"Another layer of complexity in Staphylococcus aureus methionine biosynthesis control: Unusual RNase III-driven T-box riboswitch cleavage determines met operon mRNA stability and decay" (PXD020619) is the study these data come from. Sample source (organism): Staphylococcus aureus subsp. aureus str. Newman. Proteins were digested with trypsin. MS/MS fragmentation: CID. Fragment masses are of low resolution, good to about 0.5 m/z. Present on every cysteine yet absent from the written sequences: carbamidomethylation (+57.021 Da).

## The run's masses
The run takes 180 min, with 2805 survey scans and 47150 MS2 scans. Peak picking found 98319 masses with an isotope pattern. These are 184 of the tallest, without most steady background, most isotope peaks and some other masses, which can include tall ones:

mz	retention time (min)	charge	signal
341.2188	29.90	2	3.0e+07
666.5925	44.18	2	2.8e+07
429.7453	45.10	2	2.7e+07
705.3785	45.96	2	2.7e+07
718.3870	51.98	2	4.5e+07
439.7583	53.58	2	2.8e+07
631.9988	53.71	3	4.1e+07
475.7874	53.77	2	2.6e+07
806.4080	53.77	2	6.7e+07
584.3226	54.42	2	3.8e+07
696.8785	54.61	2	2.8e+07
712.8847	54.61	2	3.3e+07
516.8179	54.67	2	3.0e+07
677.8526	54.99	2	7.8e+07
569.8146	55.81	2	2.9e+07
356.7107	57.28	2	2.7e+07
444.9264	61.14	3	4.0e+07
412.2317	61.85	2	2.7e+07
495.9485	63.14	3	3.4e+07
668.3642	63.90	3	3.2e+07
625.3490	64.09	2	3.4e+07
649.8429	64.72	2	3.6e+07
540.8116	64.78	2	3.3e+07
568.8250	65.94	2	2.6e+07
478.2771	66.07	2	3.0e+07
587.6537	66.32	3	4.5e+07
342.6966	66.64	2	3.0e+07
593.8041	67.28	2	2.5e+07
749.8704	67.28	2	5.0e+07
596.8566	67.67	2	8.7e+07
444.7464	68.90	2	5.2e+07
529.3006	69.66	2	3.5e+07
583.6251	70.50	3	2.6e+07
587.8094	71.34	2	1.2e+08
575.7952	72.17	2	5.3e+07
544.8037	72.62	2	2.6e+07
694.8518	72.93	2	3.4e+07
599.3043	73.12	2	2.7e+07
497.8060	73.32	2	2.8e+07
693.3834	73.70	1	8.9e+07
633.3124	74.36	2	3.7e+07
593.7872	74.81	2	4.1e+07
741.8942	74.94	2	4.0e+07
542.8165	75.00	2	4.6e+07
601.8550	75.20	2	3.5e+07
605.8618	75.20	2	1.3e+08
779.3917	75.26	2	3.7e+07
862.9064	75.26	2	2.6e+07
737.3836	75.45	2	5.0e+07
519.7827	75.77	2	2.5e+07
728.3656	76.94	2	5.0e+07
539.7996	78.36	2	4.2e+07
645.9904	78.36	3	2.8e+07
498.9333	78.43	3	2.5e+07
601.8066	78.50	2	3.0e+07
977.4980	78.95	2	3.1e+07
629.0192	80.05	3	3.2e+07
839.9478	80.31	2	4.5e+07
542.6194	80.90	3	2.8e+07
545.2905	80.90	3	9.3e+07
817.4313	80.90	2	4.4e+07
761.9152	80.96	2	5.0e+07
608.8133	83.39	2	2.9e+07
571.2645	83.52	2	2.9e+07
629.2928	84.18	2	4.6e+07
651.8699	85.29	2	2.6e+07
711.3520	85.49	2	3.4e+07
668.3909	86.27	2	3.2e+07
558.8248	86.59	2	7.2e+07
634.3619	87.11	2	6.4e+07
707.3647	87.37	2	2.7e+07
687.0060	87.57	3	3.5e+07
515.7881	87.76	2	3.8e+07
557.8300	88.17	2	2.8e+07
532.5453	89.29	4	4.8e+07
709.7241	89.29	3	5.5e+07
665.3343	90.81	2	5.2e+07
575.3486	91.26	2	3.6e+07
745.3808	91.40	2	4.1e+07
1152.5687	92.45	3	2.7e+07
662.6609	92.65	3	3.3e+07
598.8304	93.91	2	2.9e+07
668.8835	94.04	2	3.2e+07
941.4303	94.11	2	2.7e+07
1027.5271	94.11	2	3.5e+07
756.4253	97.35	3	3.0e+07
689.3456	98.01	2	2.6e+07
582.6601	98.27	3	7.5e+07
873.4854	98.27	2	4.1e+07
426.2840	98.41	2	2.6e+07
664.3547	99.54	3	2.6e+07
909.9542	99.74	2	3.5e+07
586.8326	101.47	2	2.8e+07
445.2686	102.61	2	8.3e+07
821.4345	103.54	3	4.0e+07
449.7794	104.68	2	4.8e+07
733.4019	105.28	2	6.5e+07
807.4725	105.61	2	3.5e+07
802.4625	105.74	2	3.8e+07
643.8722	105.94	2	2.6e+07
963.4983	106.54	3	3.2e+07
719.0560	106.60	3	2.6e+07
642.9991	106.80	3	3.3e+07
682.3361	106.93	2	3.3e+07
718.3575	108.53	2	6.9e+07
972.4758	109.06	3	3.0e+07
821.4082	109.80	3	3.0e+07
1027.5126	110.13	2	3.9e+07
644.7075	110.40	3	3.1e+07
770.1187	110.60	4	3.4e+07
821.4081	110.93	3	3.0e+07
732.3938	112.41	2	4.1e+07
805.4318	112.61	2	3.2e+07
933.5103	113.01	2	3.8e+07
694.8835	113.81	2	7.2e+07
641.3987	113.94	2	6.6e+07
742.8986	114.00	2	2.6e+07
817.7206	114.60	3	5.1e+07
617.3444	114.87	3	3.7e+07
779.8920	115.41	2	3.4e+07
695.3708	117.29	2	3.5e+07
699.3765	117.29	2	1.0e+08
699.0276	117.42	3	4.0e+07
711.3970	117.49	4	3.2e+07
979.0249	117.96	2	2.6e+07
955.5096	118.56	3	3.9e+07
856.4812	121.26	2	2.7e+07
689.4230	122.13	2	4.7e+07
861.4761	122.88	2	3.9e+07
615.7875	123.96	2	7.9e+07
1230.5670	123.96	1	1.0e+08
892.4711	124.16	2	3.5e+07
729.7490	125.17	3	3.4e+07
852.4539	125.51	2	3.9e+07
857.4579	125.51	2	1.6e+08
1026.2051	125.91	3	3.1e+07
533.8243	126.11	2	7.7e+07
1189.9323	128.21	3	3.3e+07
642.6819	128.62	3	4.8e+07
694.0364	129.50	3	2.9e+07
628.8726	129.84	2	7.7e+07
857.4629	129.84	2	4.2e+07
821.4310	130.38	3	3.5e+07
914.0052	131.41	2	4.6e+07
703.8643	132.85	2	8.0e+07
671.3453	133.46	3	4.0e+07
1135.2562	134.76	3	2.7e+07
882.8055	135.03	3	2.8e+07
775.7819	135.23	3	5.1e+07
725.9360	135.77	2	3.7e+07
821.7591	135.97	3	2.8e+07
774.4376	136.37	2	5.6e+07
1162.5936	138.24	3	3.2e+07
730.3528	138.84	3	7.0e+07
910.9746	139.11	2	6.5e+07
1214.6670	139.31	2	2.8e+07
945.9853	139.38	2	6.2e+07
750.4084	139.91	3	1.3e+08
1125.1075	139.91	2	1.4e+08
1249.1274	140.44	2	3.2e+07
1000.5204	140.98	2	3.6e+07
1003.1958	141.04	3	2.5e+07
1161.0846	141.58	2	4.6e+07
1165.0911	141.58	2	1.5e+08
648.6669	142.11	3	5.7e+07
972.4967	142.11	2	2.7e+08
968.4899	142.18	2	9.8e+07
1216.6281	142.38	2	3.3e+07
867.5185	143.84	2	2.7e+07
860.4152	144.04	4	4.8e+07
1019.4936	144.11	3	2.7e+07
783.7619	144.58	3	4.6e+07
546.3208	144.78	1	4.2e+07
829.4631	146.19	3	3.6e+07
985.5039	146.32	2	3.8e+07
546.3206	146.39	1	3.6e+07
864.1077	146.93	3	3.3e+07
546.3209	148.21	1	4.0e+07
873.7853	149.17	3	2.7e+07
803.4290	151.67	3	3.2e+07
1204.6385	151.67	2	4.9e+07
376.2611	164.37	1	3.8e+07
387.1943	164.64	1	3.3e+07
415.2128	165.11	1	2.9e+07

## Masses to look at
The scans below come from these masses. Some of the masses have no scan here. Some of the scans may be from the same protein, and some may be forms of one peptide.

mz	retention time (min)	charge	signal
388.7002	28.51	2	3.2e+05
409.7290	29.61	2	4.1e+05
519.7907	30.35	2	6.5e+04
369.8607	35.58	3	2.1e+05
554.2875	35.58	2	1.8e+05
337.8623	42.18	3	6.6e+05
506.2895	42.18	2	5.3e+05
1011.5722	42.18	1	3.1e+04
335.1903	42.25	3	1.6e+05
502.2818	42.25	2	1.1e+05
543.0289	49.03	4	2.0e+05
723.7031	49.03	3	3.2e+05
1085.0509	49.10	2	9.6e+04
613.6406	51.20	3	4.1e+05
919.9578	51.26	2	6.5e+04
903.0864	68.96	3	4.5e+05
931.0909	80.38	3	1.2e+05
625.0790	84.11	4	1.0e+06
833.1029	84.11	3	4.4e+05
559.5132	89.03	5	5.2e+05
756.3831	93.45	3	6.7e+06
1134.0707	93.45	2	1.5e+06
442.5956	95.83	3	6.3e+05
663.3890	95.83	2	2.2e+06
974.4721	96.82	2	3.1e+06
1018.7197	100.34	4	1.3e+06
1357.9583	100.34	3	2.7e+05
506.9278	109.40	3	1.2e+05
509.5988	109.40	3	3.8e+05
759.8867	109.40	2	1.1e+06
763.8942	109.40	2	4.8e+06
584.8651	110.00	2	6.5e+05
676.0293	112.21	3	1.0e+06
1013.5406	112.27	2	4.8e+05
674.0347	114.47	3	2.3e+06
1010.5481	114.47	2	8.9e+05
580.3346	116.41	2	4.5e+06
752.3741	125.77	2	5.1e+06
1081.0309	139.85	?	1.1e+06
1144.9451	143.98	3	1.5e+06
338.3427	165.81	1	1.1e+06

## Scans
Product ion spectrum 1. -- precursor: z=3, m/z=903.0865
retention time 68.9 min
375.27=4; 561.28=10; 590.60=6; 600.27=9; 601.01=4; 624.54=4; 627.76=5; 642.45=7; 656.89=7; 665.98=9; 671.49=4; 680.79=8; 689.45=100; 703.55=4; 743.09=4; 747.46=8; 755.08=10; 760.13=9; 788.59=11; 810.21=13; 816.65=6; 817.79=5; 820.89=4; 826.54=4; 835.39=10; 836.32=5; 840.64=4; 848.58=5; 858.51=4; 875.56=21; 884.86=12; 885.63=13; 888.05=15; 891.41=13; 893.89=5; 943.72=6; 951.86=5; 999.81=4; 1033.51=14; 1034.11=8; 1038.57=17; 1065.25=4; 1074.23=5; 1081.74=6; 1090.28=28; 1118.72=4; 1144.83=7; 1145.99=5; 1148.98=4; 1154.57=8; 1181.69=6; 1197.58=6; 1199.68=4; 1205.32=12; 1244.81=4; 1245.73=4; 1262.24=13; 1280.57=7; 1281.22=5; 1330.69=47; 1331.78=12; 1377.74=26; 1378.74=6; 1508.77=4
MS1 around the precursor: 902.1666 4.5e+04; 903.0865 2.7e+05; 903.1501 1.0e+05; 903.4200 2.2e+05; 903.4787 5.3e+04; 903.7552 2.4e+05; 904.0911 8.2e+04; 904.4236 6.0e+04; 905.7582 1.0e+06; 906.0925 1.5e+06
Assigned peaks: 561.28: y5, 600.27: b10^2+, 642.45: b6, 665.98: b11^2+, 689.45: y13^2+, 743.09: b13^2+, 755.08: y14^2+, 788.59: y7, 826.54: b15-H2O^2+, 835.39: b15^2+, 858.51: y8-NH3, 875.56: y8, 888.05: y16^2+, 1033.51: y18^2+, 1038.57: y9, 1074.23: b19^2+, 1090.28: y19^2+, 1154.57: y20^2+, 1199.68: b10, 1205.32: y21^2+, 1262.24: y22^2+, 1281.22: b23^2+, 1330.69: b11, 1331.78: b11 isotope, 1377.74: y13, 1378.74: y13 isotope, 1508.77: y14
Putative peptide: SPNTEIYQHEMPGGQYSNLSQQAK - secure, 99%

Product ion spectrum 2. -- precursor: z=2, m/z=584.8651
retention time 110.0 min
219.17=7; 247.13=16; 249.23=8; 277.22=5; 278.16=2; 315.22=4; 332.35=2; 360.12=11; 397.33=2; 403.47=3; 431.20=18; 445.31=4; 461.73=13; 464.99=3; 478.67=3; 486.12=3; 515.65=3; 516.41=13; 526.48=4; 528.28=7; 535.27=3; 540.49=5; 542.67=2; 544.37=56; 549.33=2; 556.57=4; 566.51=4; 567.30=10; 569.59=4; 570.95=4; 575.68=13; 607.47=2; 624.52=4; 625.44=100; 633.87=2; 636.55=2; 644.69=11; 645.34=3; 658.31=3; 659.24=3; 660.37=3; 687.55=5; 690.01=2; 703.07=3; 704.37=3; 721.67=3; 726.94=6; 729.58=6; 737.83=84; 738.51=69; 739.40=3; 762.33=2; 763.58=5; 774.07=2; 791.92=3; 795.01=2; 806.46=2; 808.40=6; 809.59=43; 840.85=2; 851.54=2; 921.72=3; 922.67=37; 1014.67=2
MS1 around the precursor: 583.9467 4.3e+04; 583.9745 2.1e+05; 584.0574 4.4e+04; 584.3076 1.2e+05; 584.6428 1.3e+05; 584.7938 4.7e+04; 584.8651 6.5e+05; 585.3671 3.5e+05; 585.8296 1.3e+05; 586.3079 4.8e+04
Assigned peaks: 219.17: a2, 247.13: b2, 332.35: a3, 360.12: b3, 431.20: y3 or b4, 461.73: y8^2+, 516.41: a5, 528.28: y4, 544.37: b5, 575.68: prec-H2O^2+, 625.44: y5, 738.51: y6, 739.40: y6 isotope, 809.59: y7, 851.54: b8, 922.67: y8, 1014.67: b9
Putative peptide: VFIALPPLYK(+8) - secure, 99%

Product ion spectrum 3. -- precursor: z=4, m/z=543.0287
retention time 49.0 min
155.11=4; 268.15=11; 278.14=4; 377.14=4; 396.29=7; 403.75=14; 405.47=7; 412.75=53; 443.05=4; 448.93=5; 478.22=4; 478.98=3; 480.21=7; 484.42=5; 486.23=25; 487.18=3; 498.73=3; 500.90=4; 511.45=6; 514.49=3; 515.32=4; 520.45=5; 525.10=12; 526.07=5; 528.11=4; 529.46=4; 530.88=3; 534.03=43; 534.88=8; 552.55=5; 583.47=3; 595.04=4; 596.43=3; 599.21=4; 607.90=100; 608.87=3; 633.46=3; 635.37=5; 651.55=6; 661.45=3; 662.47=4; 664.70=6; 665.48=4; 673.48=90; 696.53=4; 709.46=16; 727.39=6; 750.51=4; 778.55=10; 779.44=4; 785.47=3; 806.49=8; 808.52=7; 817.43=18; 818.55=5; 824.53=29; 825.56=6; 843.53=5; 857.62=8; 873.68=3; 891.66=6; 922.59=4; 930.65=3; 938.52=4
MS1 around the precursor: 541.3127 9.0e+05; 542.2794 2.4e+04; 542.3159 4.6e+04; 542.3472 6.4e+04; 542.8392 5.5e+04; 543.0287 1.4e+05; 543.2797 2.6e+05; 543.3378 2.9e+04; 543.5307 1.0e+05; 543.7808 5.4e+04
Assigned peaks: 155.11: y1, 412.75: y8^2+, 484.42: y4, 583.47: y5, 607.90: b12^2+, 673.48: b13^2+, 709.46: y7-H2O, 727.39: y7, 750.51: b15^2+, 806.49: y8-H2O, 817.43: a8, 824.53: y8, 825.56: y8 isotope, 843.53: b17^2+
Putative peptide: ADK(+8)SNPSHIGAQMPGSVTEVK(+8) - secure, 99%

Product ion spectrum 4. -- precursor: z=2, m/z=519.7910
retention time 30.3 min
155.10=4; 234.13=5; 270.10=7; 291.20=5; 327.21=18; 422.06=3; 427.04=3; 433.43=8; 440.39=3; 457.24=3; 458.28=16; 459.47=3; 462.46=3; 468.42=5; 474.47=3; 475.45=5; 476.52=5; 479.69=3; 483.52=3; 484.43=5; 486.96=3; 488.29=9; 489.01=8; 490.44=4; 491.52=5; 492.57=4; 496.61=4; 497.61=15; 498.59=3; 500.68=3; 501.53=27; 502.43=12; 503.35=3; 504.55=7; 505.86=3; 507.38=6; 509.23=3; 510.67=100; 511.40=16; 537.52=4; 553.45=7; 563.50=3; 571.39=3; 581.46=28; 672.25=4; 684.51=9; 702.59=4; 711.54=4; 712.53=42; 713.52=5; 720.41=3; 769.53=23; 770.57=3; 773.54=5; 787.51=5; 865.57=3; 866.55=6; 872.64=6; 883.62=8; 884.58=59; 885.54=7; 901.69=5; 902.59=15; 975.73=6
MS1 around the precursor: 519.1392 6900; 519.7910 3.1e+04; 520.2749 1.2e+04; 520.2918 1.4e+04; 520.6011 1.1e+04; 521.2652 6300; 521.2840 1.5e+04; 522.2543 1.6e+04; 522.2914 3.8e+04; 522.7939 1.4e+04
Assigned peaks: 327.21: y3, 458.28: y4, 459.47: y4 isotope, 468.42: b4, 510.67: prec-H2O^2+, 563.50: b5-H2O, 571.39: y5, 581.46: b5, 684.51: a6, 712.53: b6, 713.52: b6 isotope, 769.53: b7, 770.57: b7 isotope, 773.54: y7, 866.55: b8-H2O, 872.64: y8, 884.58: b8, 885.54: b8 isotope
Putative peptide: R(+10)VTTLMGDK(+8) - secure, 99%

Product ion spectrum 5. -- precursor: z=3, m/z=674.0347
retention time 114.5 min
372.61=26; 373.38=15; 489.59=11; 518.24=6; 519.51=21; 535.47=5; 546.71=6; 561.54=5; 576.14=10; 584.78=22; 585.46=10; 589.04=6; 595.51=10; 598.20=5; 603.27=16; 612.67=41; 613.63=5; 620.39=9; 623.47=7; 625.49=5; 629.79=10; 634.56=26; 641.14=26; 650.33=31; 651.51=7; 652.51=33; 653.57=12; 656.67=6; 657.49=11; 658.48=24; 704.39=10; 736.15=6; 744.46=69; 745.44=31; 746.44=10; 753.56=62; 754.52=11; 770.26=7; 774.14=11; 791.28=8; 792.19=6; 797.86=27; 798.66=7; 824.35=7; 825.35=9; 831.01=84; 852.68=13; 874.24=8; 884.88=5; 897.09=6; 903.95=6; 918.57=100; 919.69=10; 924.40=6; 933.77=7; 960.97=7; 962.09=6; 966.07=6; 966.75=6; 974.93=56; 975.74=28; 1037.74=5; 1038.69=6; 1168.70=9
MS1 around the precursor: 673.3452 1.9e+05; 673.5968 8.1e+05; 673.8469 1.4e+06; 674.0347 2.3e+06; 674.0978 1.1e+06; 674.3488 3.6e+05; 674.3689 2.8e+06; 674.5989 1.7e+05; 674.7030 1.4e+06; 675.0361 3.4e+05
Assigned peaks: 519.51: b9^2+, 584.78: b10^2+, 595.51: y5, 634.56: b11^2+ or y6-H2O, 641.14: y17^3+, 652.51: y6, 653.57: y6 isotope, 704.39: b13-H2O^2+, 753.56: y7, 754.52: y7 isotope, 770.26: b14^2+, 774.14: y14-H2O^2+, 852.68: y8, 897.09: y16^2+, 933.77: b17^2+, 1037.74: b9, 1168.70: b10
Putative peptide: VQVEHTITEMVTGIDIVK(+8) - secure, 99%

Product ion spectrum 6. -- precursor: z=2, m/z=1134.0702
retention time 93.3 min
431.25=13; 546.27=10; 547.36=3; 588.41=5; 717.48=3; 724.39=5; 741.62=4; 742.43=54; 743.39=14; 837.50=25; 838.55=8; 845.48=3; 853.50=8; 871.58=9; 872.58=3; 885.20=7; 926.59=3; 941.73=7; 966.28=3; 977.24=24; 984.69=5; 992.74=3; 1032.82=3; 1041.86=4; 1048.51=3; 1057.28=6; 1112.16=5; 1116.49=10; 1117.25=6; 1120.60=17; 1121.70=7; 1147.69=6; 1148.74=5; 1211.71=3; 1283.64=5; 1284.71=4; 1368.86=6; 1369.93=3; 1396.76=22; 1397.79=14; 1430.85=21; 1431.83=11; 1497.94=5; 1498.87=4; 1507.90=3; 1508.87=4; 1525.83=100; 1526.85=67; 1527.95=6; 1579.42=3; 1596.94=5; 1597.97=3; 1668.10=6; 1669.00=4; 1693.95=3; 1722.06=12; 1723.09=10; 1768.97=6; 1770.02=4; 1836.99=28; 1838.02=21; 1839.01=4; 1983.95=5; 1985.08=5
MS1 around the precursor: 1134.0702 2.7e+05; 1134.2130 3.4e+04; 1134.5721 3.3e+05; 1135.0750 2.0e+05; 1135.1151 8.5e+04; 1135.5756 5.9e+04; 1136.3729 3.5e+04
Assigned peaks: 431.25: y3, 546.27: y4, 547.36: y4 isotope, 724.39: y6-H2O, 742.43: y6, 743.39: y6 isotope, 837.50: b8, 838.55: b8 isotope, 853.50: y7-H2O, 871.58: y7, 872.58: y7 isotope, 885.20: y15^2+, 941.73: y16^2+, 977.24: y17^2+, 984.69: y8, 1120.60: b11, 1121.70: b11 isotope, 1147.69: y9, 1148.74: y9 isotope, 1283.64: b12, 1284.71: b12 isotope, 1396.76: b13, 1397.79: b13 isotope, 1430.85: y12, 1431.83: y12 isotope, 1507.90: b14-H2O, 1508.87: b14-NH3, 1525.83: b14, 1526.85: b14 isotope, 1596.94: y13, 1597.97: y13 isotope, 1693.95: a16, 1722.06: b16, 1723.09: b16 isotope, 1768.97: y15, 1770.02: y15 isotope, 1836.99: b17, 1838.02: b17 isotope, 1983.95: b18, 1985.08: b18 isotope
Putative peptide: GQEALTAR(+10)PGEYLEPVDFEK(+8) - secure, 99%

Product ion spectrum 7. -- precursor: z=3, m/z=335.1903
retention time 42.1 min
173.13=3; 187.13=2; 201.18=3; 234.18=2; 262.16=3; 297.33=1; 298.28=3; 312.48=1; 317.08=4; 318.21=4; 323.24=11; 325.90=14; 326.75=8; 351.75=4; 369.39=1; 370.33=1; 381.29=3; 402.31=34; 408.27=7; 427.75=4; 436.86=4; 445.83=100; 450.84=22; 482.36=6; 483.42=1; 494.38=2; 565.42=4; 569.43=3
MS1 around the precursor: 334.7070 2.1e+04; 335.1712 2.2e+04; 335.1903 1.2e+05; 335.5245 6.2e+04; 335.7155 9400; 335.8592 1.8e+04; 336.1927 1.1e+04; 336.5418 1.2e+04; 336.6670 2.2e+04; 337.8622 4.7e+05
Assigned peaks: 173.13: a2, 201.18: b2, 351.75: y6^2+, 381.29: y3, 402.31: y7^2+, 445.83: y8^2+, 494.38: y4, 565.42: y5
Putative peptide: LSTHAISFK - secure, 99%

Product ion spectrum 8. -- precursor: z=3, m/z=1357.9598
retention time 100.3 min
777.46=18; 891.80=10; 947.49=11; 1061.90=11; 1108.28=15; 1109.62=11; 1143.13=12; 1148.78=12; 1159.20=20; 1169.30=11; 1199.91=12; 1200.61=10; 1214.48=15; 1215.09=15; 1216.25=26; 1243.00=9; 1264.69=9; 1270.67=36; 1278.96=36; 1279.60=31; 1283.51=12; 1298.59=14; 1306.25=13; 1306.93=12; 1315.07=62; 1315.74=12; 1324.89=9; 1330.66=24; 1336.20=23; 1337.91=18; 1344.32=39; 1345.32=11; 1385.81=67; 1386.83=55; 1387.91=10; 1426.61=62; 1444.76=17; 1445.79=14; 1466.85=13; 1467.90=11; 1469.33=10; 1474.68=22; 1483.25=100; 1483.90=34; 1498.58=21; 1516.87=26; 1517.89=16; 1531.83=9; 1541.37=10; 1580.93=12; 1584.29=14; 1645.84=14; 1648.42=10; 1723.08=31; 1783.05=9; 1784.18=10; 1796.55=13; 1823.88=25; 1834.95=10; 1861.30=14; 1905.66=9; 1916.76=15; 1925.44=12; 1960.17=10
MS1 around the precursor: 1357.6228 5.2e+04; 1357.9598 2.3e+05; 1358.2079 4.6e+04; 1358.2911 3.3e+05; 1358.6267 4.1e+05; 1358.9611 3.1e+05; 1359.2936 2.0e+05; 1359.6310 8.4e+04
Assigned peaks: 777.46: b6, 1214.48: b20^2+, 1278.96: b21^2+, 1315.07: y23^2+, 1344.32: b22^2+, 1385.81: y13, 1386.83: y13 isotope, 1426.61: y25^2+, 1444.76: b12, 1445.79: b12 isotope, 1516.87: y14, 1517.89: y14 isotope, 1645.84: y15, 1648.42: y29^2+, 1783.05: y16, 1784.18: y16 isotope
Putative peptide: TYYSDFESDIK(+8)SPNTEIYQHEMPGGQYSNLSQQAK(+8) - probable, 90%

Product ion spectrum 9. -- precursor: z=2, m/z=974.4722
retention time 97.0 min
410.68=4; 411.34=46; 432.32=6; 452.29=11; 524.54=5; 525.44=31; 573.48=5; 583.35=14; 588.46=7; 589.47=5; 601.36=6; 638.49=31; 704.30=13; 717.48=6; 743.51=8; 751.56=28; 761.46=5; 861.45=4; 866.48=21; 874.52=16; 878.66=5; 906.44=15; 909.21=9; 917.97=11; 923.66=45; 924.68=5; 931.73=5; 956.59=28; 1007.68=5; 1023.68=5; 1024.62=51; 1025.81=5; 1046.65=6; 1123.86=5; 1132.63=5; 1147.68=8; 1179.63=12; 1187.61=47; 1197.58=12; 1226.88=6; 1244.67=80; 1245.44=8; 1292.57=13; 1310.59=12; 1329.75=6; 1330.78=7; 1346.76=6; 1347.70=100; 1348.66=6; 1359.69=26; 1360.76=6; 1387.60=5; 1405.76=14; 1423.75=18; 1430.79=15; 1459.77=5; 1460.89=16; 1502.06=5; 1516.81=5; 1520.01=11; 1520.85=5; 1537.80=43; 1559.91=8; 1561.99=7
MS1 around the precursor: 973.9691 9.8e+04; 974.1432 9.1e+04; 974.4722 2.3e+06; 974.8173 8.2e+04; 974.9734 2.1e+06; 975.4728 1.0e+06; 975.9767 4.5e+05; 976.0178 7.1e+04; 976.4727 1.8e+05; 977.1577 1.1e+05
Assigned peaks: 411.34: y3, 525.44: y4, 573.48: a6, 583.35: b6-H2O, 601.36: b6, 638.49: y5, 743.51: b7-H2O, 751.56: y6, 761.46: b7, 866.48: y7, 874.52: y15^2+, 906.44: b8-H2O, 909.21: y16-H2O^2+, 917.97: y16^2+, 923.66: y8, 924.68: y8 isotope, 1024.62: y9, 1025.81: y9 isotope, 1179.63: b11-H2O, 1187.61: y10, 1197.58: b11, 1292.57: b12-H2O, 1310.59: b12, 1329.75: y11-H2O, 1347.70: y11, 1348.66: y11 isotope, 1405.76: b13-H2O, 1423.75: b13, 1460.89: y12, 1537.80: b14
Putative peptide: ISEGTICYTGDILNPER(+10) - secure, 99%

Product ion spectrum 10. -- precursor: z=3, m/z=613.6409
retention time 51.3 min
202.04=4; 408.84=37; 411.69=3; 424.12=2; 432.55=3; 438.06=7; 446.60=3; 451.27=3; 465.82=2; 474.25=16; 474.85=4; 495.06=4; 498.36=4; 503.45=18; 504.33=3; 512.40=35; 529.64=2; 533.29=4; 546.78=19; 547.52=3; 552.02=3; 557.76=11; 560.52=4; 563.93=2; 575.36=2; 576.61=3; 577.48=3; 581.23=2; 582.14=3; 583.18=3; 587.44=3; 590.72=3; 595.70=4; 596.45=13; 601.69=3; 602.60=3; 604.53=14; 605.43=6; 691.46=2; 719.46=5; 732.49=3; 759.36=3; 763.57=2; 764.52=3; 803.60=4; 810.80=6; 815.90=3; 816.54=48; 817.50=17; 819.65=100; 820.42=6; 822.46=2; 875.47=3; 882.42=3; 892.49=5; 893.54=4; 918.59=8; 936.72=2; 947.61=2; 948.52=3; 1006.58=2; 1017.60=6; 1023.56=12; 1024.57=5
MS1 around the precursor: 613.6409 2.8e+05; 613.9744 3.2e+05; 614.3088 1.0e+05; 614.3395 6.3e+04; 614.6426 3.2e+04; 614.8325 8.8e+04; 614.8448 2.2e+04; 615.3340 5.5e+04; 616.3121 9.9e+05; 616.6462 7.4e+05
Assigned peaks: 202.04: b2, 408.84: y8^2+, 474.25: y9^2+, 503.45: b10-H2O^2+, 512.40: b10^2+, 546.78: y16^3+, 575.36: y5, 719.46: y7, 764.52: b8, 816.54: y8, 817.50: y8 isotope, 819.65: y16^2+, 892.49: b9, 947.61: y9, 1023.56: b10, 1024.57: b10 isotope
Putative peptide: SNPSHIGAQMPGSVTEVK - probable, 90%

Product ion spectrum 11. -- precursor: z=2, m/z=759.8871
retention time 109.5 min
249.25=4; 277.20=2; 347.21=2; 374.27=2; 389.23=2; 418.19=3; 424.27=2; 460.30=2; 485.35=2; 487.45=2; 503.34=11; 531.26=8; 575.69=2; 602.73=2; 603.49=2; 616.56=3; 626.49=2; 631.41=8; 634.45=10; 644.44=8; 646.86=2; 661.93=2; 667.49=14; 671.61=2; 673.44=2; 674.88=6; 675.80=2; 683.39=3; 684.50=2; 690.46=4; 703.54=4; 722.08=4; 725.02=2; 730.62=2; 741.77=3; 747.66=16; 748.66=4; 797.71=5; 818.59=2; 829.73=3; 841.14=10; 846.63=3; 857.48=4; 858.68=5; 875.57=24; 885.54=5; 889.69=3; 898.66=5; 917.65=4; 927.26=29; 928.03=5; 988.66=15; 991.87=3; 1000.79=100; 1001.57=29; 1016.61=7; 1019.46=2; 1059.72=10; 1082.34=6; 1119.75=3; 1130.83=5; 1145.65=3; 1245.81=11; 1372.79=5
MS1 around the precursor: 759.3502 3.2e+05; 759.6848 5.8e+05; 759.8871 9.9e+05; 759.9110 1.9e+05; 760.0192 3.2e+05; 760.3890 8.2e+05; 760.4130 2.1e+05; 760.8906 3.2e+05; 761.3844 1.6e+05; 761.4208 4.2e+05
Assigned peaks: 389.23: b3, 460.30: b4, 503.34: y4 or a5, 531.26: b5, 626.49: b6-H2O, 634.45: y5, 644.44: b6, 703.54: y12^2+, 747.66: y6, 748.66: y6 isotope, 875.57: y7, 885.54: b8, 988.66: y8, 1016.61: b9, 1059.72: y9, 1130.83: y10, 1145.65: b10, 1245.81: y11, 1372.79: b12
Putative peptide: ICDAAIQLMENIK - secure, 99%

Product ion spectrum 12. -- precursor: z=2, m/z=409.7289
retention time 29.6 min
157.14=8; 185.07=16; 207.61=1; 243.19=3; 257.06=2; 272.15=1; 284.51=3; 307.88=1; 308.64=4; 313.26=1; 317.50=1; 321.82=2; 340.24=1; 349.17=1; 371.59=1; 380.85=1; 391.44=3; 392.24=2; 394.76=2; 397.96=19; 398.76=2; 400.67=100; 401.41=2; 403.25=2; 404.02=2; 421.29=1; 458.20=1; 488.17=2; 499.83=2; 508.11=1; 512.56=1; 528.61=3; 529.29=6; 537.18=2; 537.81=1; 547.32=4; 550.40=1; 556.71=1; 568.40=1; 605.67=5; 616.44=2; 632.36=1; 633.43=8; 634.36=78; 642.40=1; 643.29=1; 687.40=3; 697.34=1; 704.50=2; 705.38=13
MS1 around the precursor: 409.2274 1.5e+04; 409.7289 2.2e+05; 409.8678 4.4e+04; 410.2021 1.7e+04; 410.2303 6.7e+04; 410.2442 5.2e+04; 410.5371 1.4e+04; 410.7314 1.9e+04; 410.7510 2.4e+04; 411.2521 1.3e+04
Assigned peaks: 157.14: a2, 185.07: b2, 308.64: y6-H2O^2+, 400.67: prec-H2O^2+, 529.29: y5-H2O, 547.32: y5, 634.36: y6, 687.40: y7-H2O, 705.38: y7
Putative peptide: IASFSGTK(+8) - secure, 99%

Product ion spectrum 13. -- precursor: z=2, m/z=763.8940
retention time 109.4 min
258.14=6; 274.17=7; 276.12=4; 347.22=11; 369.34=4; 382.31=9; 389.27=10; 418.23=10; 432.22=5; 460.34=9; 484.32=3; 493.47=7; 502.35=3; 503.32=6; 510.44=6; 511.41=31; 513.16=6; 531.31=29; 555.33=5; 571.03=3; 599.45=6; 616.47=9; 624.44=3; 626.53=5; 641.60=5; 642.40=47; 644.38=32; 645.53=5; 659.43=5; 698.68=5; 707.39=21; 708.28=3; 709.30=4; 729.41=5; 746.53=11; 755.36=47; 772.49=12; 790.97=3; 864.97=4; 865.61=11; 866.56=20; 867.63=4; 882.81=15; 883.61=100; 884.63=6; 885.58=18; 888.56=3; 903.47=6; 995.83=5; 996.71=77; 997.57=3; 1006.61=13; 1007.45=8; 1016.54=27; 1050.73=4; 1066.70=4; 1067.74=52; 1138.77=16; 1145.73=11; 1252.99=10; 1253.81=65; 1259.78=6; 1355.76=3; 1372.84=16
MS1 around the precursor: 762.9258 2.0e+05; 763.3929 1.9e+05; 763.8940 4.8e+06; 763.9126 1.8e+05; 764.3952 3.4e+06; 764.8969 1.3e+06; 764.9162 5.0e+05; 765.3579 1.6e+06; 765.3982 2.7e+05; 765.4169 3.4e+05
Relative to scan 11, the neutral mass is about 8.01 Da heavier. Recurring here: that scan's b3, b4, b5, b6, b8, b9, b10 and b12. Moved by the same mass: that scan's y5 to 642.40, y7 to 883.61, y8 to 996.71, y9 to 1067.74, y10 to 1138.77.
Assigned peaks: 274.17: b2, 369.34: y6-H2O^2+, 382.31: y3, 389.27: b3, 432.22: a4, 460.34: b4, 493.47: y4-H2O, 503.32: a5, 511.41: y4, 531.31: b5, 616.47: a6, 624.44: y5-H2O, 626.53: b6-H2O, 642.40: y5, 644.38: b6, 645.53: b6 isotope, 707.39: y12^2+, 772.49: b7, 865.61: y7-H2O, 866.56: y7-NH3, 883.61: y7, 884.63: y7 isotope, 885.58: b8, 996.71: y8, 997.57: y8 isotope, 1016.54: b9, 1050.73: y9-NH3, 1067.74: y9, 1138.77: y10, 1145.73: b10, 1253.81: y11, 1259.78: b11, 1355.76: b12-NH3, 1372.84: b12
Putative peptide: ICDAAIQLMENIK(+8) - secure, 99%

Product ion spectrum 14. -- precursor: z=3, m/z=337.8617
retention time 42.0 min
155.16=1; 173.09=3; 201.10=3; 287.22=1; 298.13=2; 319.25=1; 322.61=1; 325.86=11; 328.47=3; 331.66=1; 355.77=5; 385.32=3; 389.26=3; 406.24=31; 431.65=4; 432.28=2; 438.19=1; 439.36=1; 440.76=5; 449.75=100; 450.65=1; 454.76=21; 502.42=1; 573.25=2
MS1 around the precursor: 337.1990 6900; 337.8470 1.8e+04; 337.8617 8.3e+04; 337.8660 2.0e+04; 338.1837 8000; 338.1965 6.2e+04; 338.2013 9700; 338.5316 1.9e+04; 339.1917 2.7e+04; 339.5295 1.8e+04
Relative to scan 7, the neutral mass is about 8.01 Da heavier. The peaks in common include scan 7's b2. Moved by the same mass, divided by the ion's charge: scan 7's y3 to 389.26, y5 to 573.25, y7^2+ to 406.24, y8^2+ to 449.75.
Assigned peaks: 173.09: a2, 201.10: b2, 389.26: y3, 406.24: y7^2+, 440.76: y8-H2O^2+, 449.75: y8^2+, 573.25: y5
Putative peptide: LSTHAISFK(+8) - secure, 99%

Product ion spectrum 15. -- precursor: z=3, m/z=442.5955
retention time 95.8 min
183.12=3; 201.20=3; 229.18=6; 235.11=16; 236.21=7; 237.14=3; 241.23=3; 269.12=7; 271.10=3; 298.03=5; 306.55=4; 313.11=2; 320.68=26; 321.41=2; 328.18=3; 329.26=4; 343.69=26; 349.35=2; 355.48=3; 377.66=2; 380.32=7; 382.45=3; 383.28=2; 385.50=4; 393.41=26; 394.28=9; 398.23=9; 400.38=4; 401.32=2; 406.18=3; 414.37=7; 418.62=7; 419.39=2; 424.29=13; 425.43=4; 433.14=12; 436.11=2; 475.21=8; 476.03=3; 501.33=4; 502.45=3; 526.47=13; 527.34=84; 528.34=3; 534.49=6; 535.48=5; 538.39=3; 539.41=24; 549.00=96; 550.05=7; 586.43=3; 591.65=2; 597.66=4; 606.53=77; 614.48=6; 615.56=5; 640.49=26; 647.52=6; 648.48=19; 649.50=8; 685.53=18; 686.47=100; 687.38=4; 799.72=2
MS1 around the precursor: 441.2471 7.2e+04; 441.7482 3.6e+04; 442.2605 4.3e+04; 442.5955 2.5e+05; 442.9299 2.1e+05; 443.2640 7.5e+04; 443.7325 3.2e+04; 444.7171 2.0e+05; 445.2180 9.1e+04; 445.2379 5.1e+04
Assigned peaks: 320.68: b5^2+, 343.69: y6^2+, 349.35: y3-H2O, 380.32: b3, 400.38: y7^2+, 527.34: b4, 528.34: b4 isotope, 539.41: y5, 586.43: b10^2+, 640.49: b5, 686.47: y6, 687.38: y6 isotope
Putative peptide: R(+10)VNFLFGDIVK(+8) - probable, 85%; alternatively R(+10)VNFLFGDLVK(+8) - outside chance, 15%
Leucine and isoleucine cannot be told apart here.

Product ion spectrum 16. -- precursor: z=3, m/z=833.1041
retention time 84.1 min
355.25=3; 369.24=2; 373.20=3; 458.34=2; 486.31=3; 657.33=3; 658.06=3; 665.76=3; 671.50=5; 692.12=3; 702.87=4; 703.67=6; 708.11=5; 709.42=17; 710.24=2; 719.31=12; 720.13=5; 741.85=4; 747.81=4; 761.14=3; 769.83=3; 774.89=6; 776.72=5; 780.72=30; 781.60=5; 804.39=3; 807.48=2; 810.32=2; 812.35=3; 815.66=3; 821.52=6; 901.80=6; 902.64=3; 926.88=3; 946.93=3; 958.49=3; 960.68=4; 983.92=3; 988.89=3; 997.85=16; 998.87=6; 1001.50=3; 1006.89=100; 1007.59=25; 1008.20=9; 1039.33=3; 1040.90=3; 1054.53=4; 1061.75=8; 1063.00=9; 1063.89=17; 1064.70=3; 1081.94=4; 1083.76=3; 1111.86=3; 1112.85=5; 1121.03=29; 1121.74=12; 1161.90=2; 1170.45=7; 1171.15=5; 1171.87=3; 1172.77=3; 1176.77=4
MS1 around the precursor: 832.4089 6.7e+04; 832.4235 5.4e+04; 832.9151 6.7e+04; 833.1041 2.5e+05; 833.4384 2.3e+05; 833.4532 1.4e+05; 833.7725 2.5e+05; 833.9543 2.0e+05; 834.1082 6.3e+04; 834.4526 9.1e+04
Assigned peaks: 373.20: b4, 486.31: b5, 657.33: y12^2+, 709.42: y19^3+, 719.31: b13^2+, 780.72: y21^3+, 997.85: y18-H2O^2+ or y18-NH3^2+, 1006.89: y18^2+, 1063.00: y19^2+, 1121.03: y20^2+
Putative peptide: SAVDLPIHLHTHDTSGNGLLTYK(+8) - secure, 99%

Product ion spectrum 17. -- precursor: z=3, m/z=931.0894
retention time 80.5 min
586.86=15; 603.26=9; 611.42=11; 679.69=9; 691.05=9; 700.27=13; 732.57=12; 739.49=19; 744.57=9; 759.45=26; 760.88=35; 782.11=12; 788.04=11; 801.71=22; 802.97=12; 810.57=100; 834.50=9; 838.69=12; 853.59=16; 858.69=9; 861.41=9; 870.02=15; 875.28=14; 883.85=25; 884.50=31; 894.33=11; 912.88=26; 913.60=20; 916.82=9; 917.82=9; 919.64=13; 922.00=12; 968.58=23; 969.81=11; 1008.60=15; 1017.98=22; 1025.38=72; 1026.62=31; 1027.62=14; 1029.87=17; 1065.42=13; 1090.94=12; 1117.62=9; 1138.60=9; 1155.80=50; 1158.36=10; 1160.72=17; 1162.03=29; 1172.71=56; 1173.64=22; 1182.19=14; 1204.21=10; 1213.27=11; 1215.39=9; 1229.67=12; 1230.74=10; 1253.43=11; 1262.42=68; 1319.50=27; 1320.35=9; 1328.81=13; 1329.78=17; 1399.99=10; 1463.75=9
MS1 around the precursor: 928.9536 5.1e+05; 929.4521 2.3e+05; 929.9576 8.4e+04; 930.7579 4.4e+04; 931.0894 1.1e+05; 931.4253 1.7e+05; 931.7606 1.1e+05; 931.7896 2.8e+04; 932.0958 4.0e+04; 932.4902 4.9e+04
Assigned peaks: 611.42: y5, 732.57: b12^2+, 739.49: y7, 760.88: b13^2+, 782.11: y15^2+, 810.57: b14^2+, 853.59: y8, 912.88: b16^2+, 968.58: y9, 1008.60: y10-NH3, 1025.38: y10 or y19^2+, 1155.80: b21^2+, 1172.71: y11, 1173.64: y11 isotope, 1182.19: y22^2+, 1229.67: b10, 1230.74: b10 isotope, 1262.42: b23^2+, 1319.50: b24^2+, 1328.81: y13, 1463.75: b12
Putative peptide: VYR(+10)PTDENDEYAGVFGDNGAENVNK(+8) - secure, 99%

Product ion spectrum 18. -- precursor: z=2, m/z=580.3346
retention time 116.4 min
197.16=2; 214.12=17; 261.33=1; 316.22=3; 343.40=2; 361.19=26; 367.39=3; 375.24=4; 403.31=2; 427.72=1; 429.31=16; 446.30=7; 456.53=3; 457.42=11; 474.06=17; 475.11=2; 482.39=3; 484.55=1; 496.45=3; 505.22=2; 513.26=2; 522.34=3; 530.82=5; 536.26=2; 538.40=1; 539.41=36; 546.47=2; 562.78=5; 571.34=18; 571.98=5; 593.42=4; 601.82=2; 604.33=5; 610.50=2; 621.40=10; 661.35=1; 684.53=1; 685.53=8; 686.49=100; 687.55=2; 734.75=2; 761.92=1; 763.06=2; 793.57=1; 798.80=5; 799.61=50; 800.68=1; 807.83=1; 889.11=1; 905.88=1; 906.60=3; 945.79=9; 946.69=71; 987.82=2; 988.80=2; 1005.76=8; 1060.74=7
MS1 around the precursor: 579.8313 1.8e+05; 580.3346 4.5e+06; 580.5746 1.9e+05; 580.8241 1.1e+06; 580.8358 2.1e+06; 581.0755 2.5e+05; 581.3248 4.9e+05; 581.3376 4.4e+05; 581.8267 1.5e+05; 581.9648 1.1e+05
Compared with scan 15, this peptide measures about 166.11 Da lighter. The peaks in common include that scan's y5 and y6. Moved by the same mass: that scan's b3 to 214.12 (b2 here), b4 to 361.19 (b3 here).
Assigned peaks: 214.12: b2, 361.19: b3, 367.39: y3, 446.30: a4, 456.53: b4-H2O, 457.42: b4-NH3, 474.06: y8^2+ or b4, 482.39: y4, 530.82: y9^2+, 539.41: y5, 571.34: prec-H2O^2+, 593.42: a5, 604.33: b5-NH3, 621.40: b5, 686.49: y6, 687.55: y6 isotope, 799.61: y7, 800.68: y7 isotope, 906.60: b8, 946.69: y8, 1005.76: b9, 1060.74: y9
Putative peptide: VNFLFGDIVK(+8) - probable, 85%; alternatively VNFLFGDLVK(+8) - outside chance, 15%
Leucine and isoleucine cannot be told apart here.

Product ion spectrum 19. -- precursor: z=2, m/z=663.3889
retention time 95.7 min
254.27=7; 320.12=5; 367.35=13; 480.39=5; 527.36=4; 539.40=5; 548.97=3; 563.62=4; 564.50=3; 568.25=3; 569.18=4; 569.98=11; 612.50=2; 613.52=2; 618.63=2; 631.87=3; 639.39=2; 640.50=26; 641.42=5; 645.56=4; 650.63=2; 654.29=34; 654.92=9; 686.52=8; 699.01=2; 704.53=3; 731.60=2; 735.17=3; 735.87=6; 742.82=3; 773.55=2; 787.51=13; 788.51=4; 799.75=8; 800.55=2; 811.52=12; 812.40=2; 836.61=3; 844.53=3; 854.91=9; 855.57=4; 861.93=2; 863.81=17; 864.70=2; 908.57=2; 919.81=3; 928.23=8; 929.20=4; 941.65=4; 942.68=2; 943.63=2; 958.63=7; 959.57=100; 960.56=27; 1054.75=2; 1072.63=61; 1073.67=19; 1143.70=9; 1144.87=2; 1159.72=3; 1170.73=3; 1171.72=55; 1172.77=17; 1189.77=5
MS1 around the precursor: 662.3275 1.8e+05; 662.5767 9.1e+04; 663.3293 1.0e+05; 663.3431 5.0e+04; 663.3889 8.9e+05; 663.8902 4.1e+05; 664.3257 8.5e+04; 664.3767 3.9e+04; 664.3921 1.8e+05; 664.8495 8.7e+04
The same neutral mass as scan 15, at another charge and at about the same time. Shared peaks include scan 15's b4, b5, y5 and y6.
Assigned peaks: 254.27: y2, 367.35: y3, 527.36: b4, 539.40: y5, 612.50: a5, 640.50: b5, 641.42: b5 isotope, 654.29: prec-H2O^2+, 686.52: y6, 787.51: b6, 788.51: b6 isotope, 799.75: y7, 800.55: y7 isotope, 844.53: b7, 959.57: b8, 960.56: b8 isotope, 1072.63: b9, 1073.67: b9 isotope, 1143.70: a10, 1159.72: y10, 1171.72: b10, 1172.77: b10 isotope
Putative peptide: R(+10)VNFLFGDIVK(+8) - probable, 85%; alternatively R(+10)VNFLFGDLVK(+8) - outside chance, 15%
Leucine and isoleucine cannot be told apart here.

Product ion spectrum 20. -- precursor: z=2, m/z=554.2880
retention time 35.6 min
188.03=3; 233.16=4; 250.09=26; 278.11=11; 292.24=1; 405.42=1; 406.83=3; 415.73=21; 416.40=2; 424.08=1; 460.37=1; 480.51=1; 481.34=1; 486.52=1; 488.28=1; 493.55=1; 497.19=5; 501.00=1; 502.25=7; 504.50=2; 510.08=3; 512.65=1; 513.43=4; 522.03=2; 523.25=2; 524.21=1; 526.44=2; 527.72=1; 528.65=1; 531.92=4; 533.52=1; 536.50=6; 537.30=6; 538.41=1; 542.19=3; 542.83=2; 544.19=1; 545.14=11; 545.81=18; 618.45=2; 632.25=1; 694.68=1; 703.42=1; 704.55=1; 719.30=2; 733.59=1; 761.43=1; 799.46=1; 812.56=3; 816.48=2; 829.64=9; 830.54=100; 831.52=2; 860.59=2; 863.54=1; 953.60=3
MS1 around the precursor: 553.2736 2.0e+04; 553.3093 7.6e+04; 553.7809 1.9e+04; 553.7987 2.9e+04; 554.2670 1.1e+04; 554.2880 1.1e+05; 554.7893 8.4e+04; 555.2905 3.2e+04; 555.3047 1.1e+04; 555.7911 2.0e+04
Assigned peaks: 250.09: a2, 278.11: b2, 406.83: y7-H2O^2+, 415.73: y7^2+, 545.14: prec-H2O^2+, 618.45: y5, 812.56: y7-H2O, 830.54: y7, 831.52: y7 isotope, 953.60: b8
Putative peptide: NYPDNVIHK(+8) - secure, 99%

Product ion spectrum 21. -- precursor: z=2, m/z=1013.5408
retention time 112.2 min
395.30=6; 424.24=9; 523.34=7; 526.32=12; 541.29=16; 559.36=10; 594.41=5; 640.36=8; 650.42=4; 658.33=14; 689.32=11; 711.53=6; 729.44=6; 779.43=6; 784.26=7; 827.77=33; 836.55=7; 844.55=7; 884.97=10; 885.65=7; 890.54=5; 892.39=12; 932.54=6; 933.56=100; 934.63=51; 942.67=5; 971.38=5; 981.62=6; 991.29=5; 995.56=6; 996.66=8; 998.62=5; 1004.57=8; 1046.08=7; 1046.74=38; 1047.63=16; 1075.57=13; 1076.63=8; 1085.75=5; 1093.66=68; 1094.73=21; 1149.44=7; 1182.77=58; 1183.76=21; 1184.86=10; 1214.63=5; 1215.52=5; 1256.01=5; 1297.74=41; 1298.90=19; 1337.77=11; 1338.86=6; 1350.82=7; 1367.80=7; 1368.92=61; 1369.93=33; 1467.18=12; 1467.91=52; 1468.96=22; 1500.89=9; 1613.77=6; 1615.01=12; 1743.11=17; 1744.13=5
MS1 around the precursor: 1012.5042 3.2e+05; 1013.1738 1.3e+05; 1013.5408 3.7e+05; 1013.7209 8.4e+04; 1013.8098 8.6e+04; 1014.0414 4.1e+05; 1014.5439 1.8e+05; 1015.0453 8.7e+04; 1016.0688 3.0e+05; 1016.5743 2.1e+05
Assigned peaks: 395.30: y3-H2O, 526.32: y4, 541.29: b6-H2O, 559.36: b6, 640.36: b7-H2O, 658.33: b7, 689.32: y5, 711.53: b8-H2O, 729.44: b8, 827.77: y14^2+, 836.55: y6, 844.55: b9, 884.97: y15^2+, 933.56: y7, 934.63: y7 isotope, 1004.57: prec-H2O^2+, 1046.74: y8, 1047.63: y8 isotope, 1075.57: b11-H2O, 1093.66: b11, 1094.73: b11 isotope, 1182.77: y9, 1183.76: y9 isotope, 1297.74: y10, 1298.90: y10 isotope, 1337.77: b13, 1338.86: b13 isotope, 1350.82: y11-H2O, 1368.92: y11, 1369.93: y11 isotope, 1467.91: y12, 1468.96: y12 isotope, 1500.89: b14, 1743.11: b16, 1744.13: b16 isotope
Putative peptide: SAVDSVVADK(+8)LPFYLEEK(+8) - secure, 99%

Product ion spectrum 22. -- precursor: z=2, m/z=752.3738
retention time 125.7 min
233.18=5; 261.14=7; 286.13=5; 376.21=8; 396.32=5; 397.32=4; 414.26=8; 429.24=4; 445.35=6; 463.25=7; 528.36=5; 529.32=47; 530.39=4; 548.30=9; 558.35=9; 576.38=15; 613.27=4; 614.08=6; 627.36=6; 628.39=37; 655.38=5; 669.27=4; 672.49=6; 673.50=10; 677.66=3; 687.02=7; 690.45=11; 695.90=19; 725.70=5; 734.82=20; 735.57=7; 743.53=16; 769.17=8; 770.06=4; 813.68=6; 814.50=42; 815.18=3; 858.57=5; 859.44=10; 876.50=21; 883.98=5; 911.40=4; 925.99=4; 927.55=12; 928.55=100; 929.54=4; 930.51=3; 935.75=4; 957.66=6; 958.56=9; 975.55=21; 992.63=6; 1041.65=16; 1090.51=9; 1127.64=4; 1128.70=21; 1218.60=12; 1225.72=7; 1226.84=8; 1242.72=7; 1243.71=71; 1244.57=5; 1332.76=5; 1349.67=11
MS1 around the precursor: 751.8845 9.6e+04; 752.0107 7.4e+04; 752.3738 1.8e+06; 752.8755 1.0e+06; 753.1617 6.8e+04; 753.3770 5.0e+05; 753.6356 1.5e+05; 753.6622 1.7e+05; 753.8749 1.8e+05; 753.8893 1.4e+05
Assigned peaks: 233.18: a2, 261.14: b2, 286.13: y2, 376.21: b3, 396.32: y3-H2O, 414.26: y3, 445.35: b4-H2O, 463.25: b4, 529.32: y4, 530.39: y4 isotope, 548.30: a5, 558.35: b5-H2O, 576.38: b5, 628.39: y5, 672.49: b6-H2O, 690.45: b6, 695.90: y11^2+, 743.53: prec-H2O^2+, 814.50: y6, 858.57: b7-H2O, 859.44: b7-NH3, 876.50: b7, 911.40: y7-NH3, 928.55: y7, 929.54: y7 isotope, 957.66: b8-H2O, 958.56: b8-NH3, 975.55: b8, 1041.65: y8, 1090.51: b9, 1128.70: y9, 1218.60: b10, 1225.72: y10-H2O, 1243.71: y10, 1244.57: y10 isotope, 1332.76: b11-NH3, 1349.67: b11
Putative peptide: IFDSLNWVDQMK(+8) - secure, 99%

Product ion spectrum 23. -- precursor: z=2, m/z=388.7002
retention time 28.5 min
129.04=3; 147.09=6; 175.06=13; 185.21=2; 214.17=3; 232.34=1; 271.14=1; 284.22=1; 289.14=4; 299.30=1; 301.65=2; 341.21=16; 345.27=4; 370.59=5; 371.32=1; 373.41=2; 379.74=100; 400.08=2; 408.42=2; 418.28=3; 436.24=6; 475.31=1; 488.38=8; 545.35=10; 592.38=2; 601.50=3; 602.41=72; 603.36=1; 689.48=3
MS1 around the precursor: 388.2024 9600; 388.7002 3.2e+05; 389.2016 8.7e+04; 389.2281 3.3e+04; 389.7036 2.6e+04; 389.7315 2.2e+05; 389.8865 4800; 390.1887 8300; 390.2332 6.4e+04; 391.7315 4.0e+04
Assigned peaks: 147.09: a2, 175.06: b2, 185.21: y1, 214.17: b3-H2O, 271.14: b4-H2O, 284.22: y2, 289.14: b4, 301.65: y6^2+, 341.21: y3, 345.27: y7^2+, 379.74: prec-H2O^2+, 418.28: b5-H2O, 436.24: b5, 488.38: y4, 545.35: y5, 592.38: b7, 602.41: y6, 603.36: y6 isotope, 689.48: y7
Putative peptide: SSGGFGVR(+10) - secure, 99%

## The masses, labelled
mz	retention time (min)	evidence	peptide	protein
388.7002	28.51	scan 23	SSGGFGVR(+10)	pycA
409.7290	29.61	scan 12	IASFSGTK(+8)	pycA
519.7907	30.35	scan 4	R(+10)VTTLMGDK(+8)	parE
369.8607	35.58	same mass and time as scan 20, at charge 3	NYPDNVIHK(+8)	pycA
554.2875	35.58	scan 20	NYPDNVIHK(+8)	pycA
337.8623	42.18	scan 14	LSTHAISFK(+8)	pycA
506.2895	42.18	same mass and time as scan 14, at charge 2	LSTHAISFK(+8)	pycA
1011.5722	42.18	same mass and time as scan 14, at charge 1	LSTHAISFK(+8)	pycA
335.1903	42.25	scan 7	LSTHAISFK	pycA
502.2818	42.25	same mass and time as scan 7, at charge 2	LSTHAISFK	pycA
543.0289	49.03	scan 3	ADK(+8)SNPSHIGAQMPGSVTEVK(+8)	pycA
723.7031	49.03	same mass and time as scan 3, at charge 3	ADK(+8)SNPSHIGAQMPGSVTEVK(+8)	pycA
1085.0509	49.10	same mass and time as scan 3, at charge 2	ADK(+8)SNPSHIGAQMPGSVTEVK(+8)	pycA
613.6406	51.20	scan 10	SNPSHIGAQMPGSVTEVK	pycA
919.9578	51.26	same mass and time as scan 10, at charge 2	SNPSHIGAQMPGSVTEVK	pycA
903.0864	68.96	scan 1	SPNTEIYQHEMPGGQYSNLSQQAK	pycA
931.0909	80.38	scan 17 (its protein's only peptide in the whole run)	VYR(+10)PTDENDEYAGVFGDNGAENVNK(+8)	ureB (rests on one peptide)
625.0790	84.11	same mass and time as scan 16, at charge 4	SAVDLPIHLHTHDTSGNGLLTYK(+8)	pycA
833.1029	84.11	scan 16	SAVDLPIHLHTHDTSGNGLLTYK(+8)	pycA
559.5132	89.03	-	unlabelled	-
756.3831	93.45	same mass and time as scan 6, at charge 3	GQEALTAR(+10)PGEYLEPVDFEK(+8)	pycA
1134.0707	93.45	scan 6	GQEALTAR(+10)PGEYLEPVDFEK(+8)	pycA
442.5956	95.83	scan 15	R(+10)VNFLFGDIVK(+8)	pycA
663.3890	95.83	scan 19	R(+10)VNFLFGDIVK(+8)	pycA
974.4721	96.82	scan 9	ISEGTICYTGDILNPER(+10)	pycA
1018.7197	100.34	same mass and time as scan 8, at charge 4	TYYSDFESDIK(+8)SPNTEIYQHEMPGGQYSNLSQQAK(+8)	pycA
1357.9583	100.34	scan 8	TYYSDFESDIK(+8)SPNTEIYQHEMPGGQYSNLSQQAK(+8)	pycA
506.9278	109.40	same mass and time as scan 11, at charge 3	ICDAAIQLMENIK	pycA
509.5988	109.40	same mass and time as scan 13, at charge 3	ICDAAIQLMENIK(+8)	pycA
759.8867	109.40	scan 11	ICDAAIQLMENIK	pycA
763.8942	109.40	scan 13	ICDAAIQLMENIK(+8)	pycA
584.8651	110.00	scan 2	VFIALPPLYK(+8)	parE
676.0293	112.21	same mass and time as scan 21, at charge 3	SAVDSVVADK(+8)LPFYLEEK(+8)	parE
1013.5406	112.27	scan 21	SAVDSVVADK(+8)LPFYLEEK(+8)	parE
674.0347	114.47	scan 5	VQVEHTITEMVTGIDIVK(+8)	pycA
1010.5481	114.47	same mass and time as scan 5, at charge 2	VQVEHTITEMVTGIDIVK(+8)	pycA
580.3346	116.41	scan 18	VNFLFGDIVK(+8)	pycA
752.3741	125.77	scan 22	IFDSLNWVDQMK(+8)	pycA
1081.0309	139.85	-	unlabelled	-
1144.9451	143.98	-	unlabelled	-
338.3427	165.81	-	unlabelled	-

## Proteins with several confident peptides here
- Scans 1, 3, 5, 6, 7, 8, 9, 10, 11, 12, 13, 14, 15, 16, 18, 19, 20, 22 and 23: 16 peptides of Pyruvate carboxylase (pycA, A0A0H3JRU9). These scans cover residues 258-270, 295-312, 368-375, 398-406, 505-512, 623-631, 646-657, 669-685, 732-754, 813-847, 864-874, 938-957 and 1072-1092 of its 1150 residues.
- Scans 2, 4 and 21: 3 peptides of DNA topoisomerase 4 subunit B (parE, P0C1S7). These scans cover residues 351-368, 532-541 and 614-622 of its 663 residues.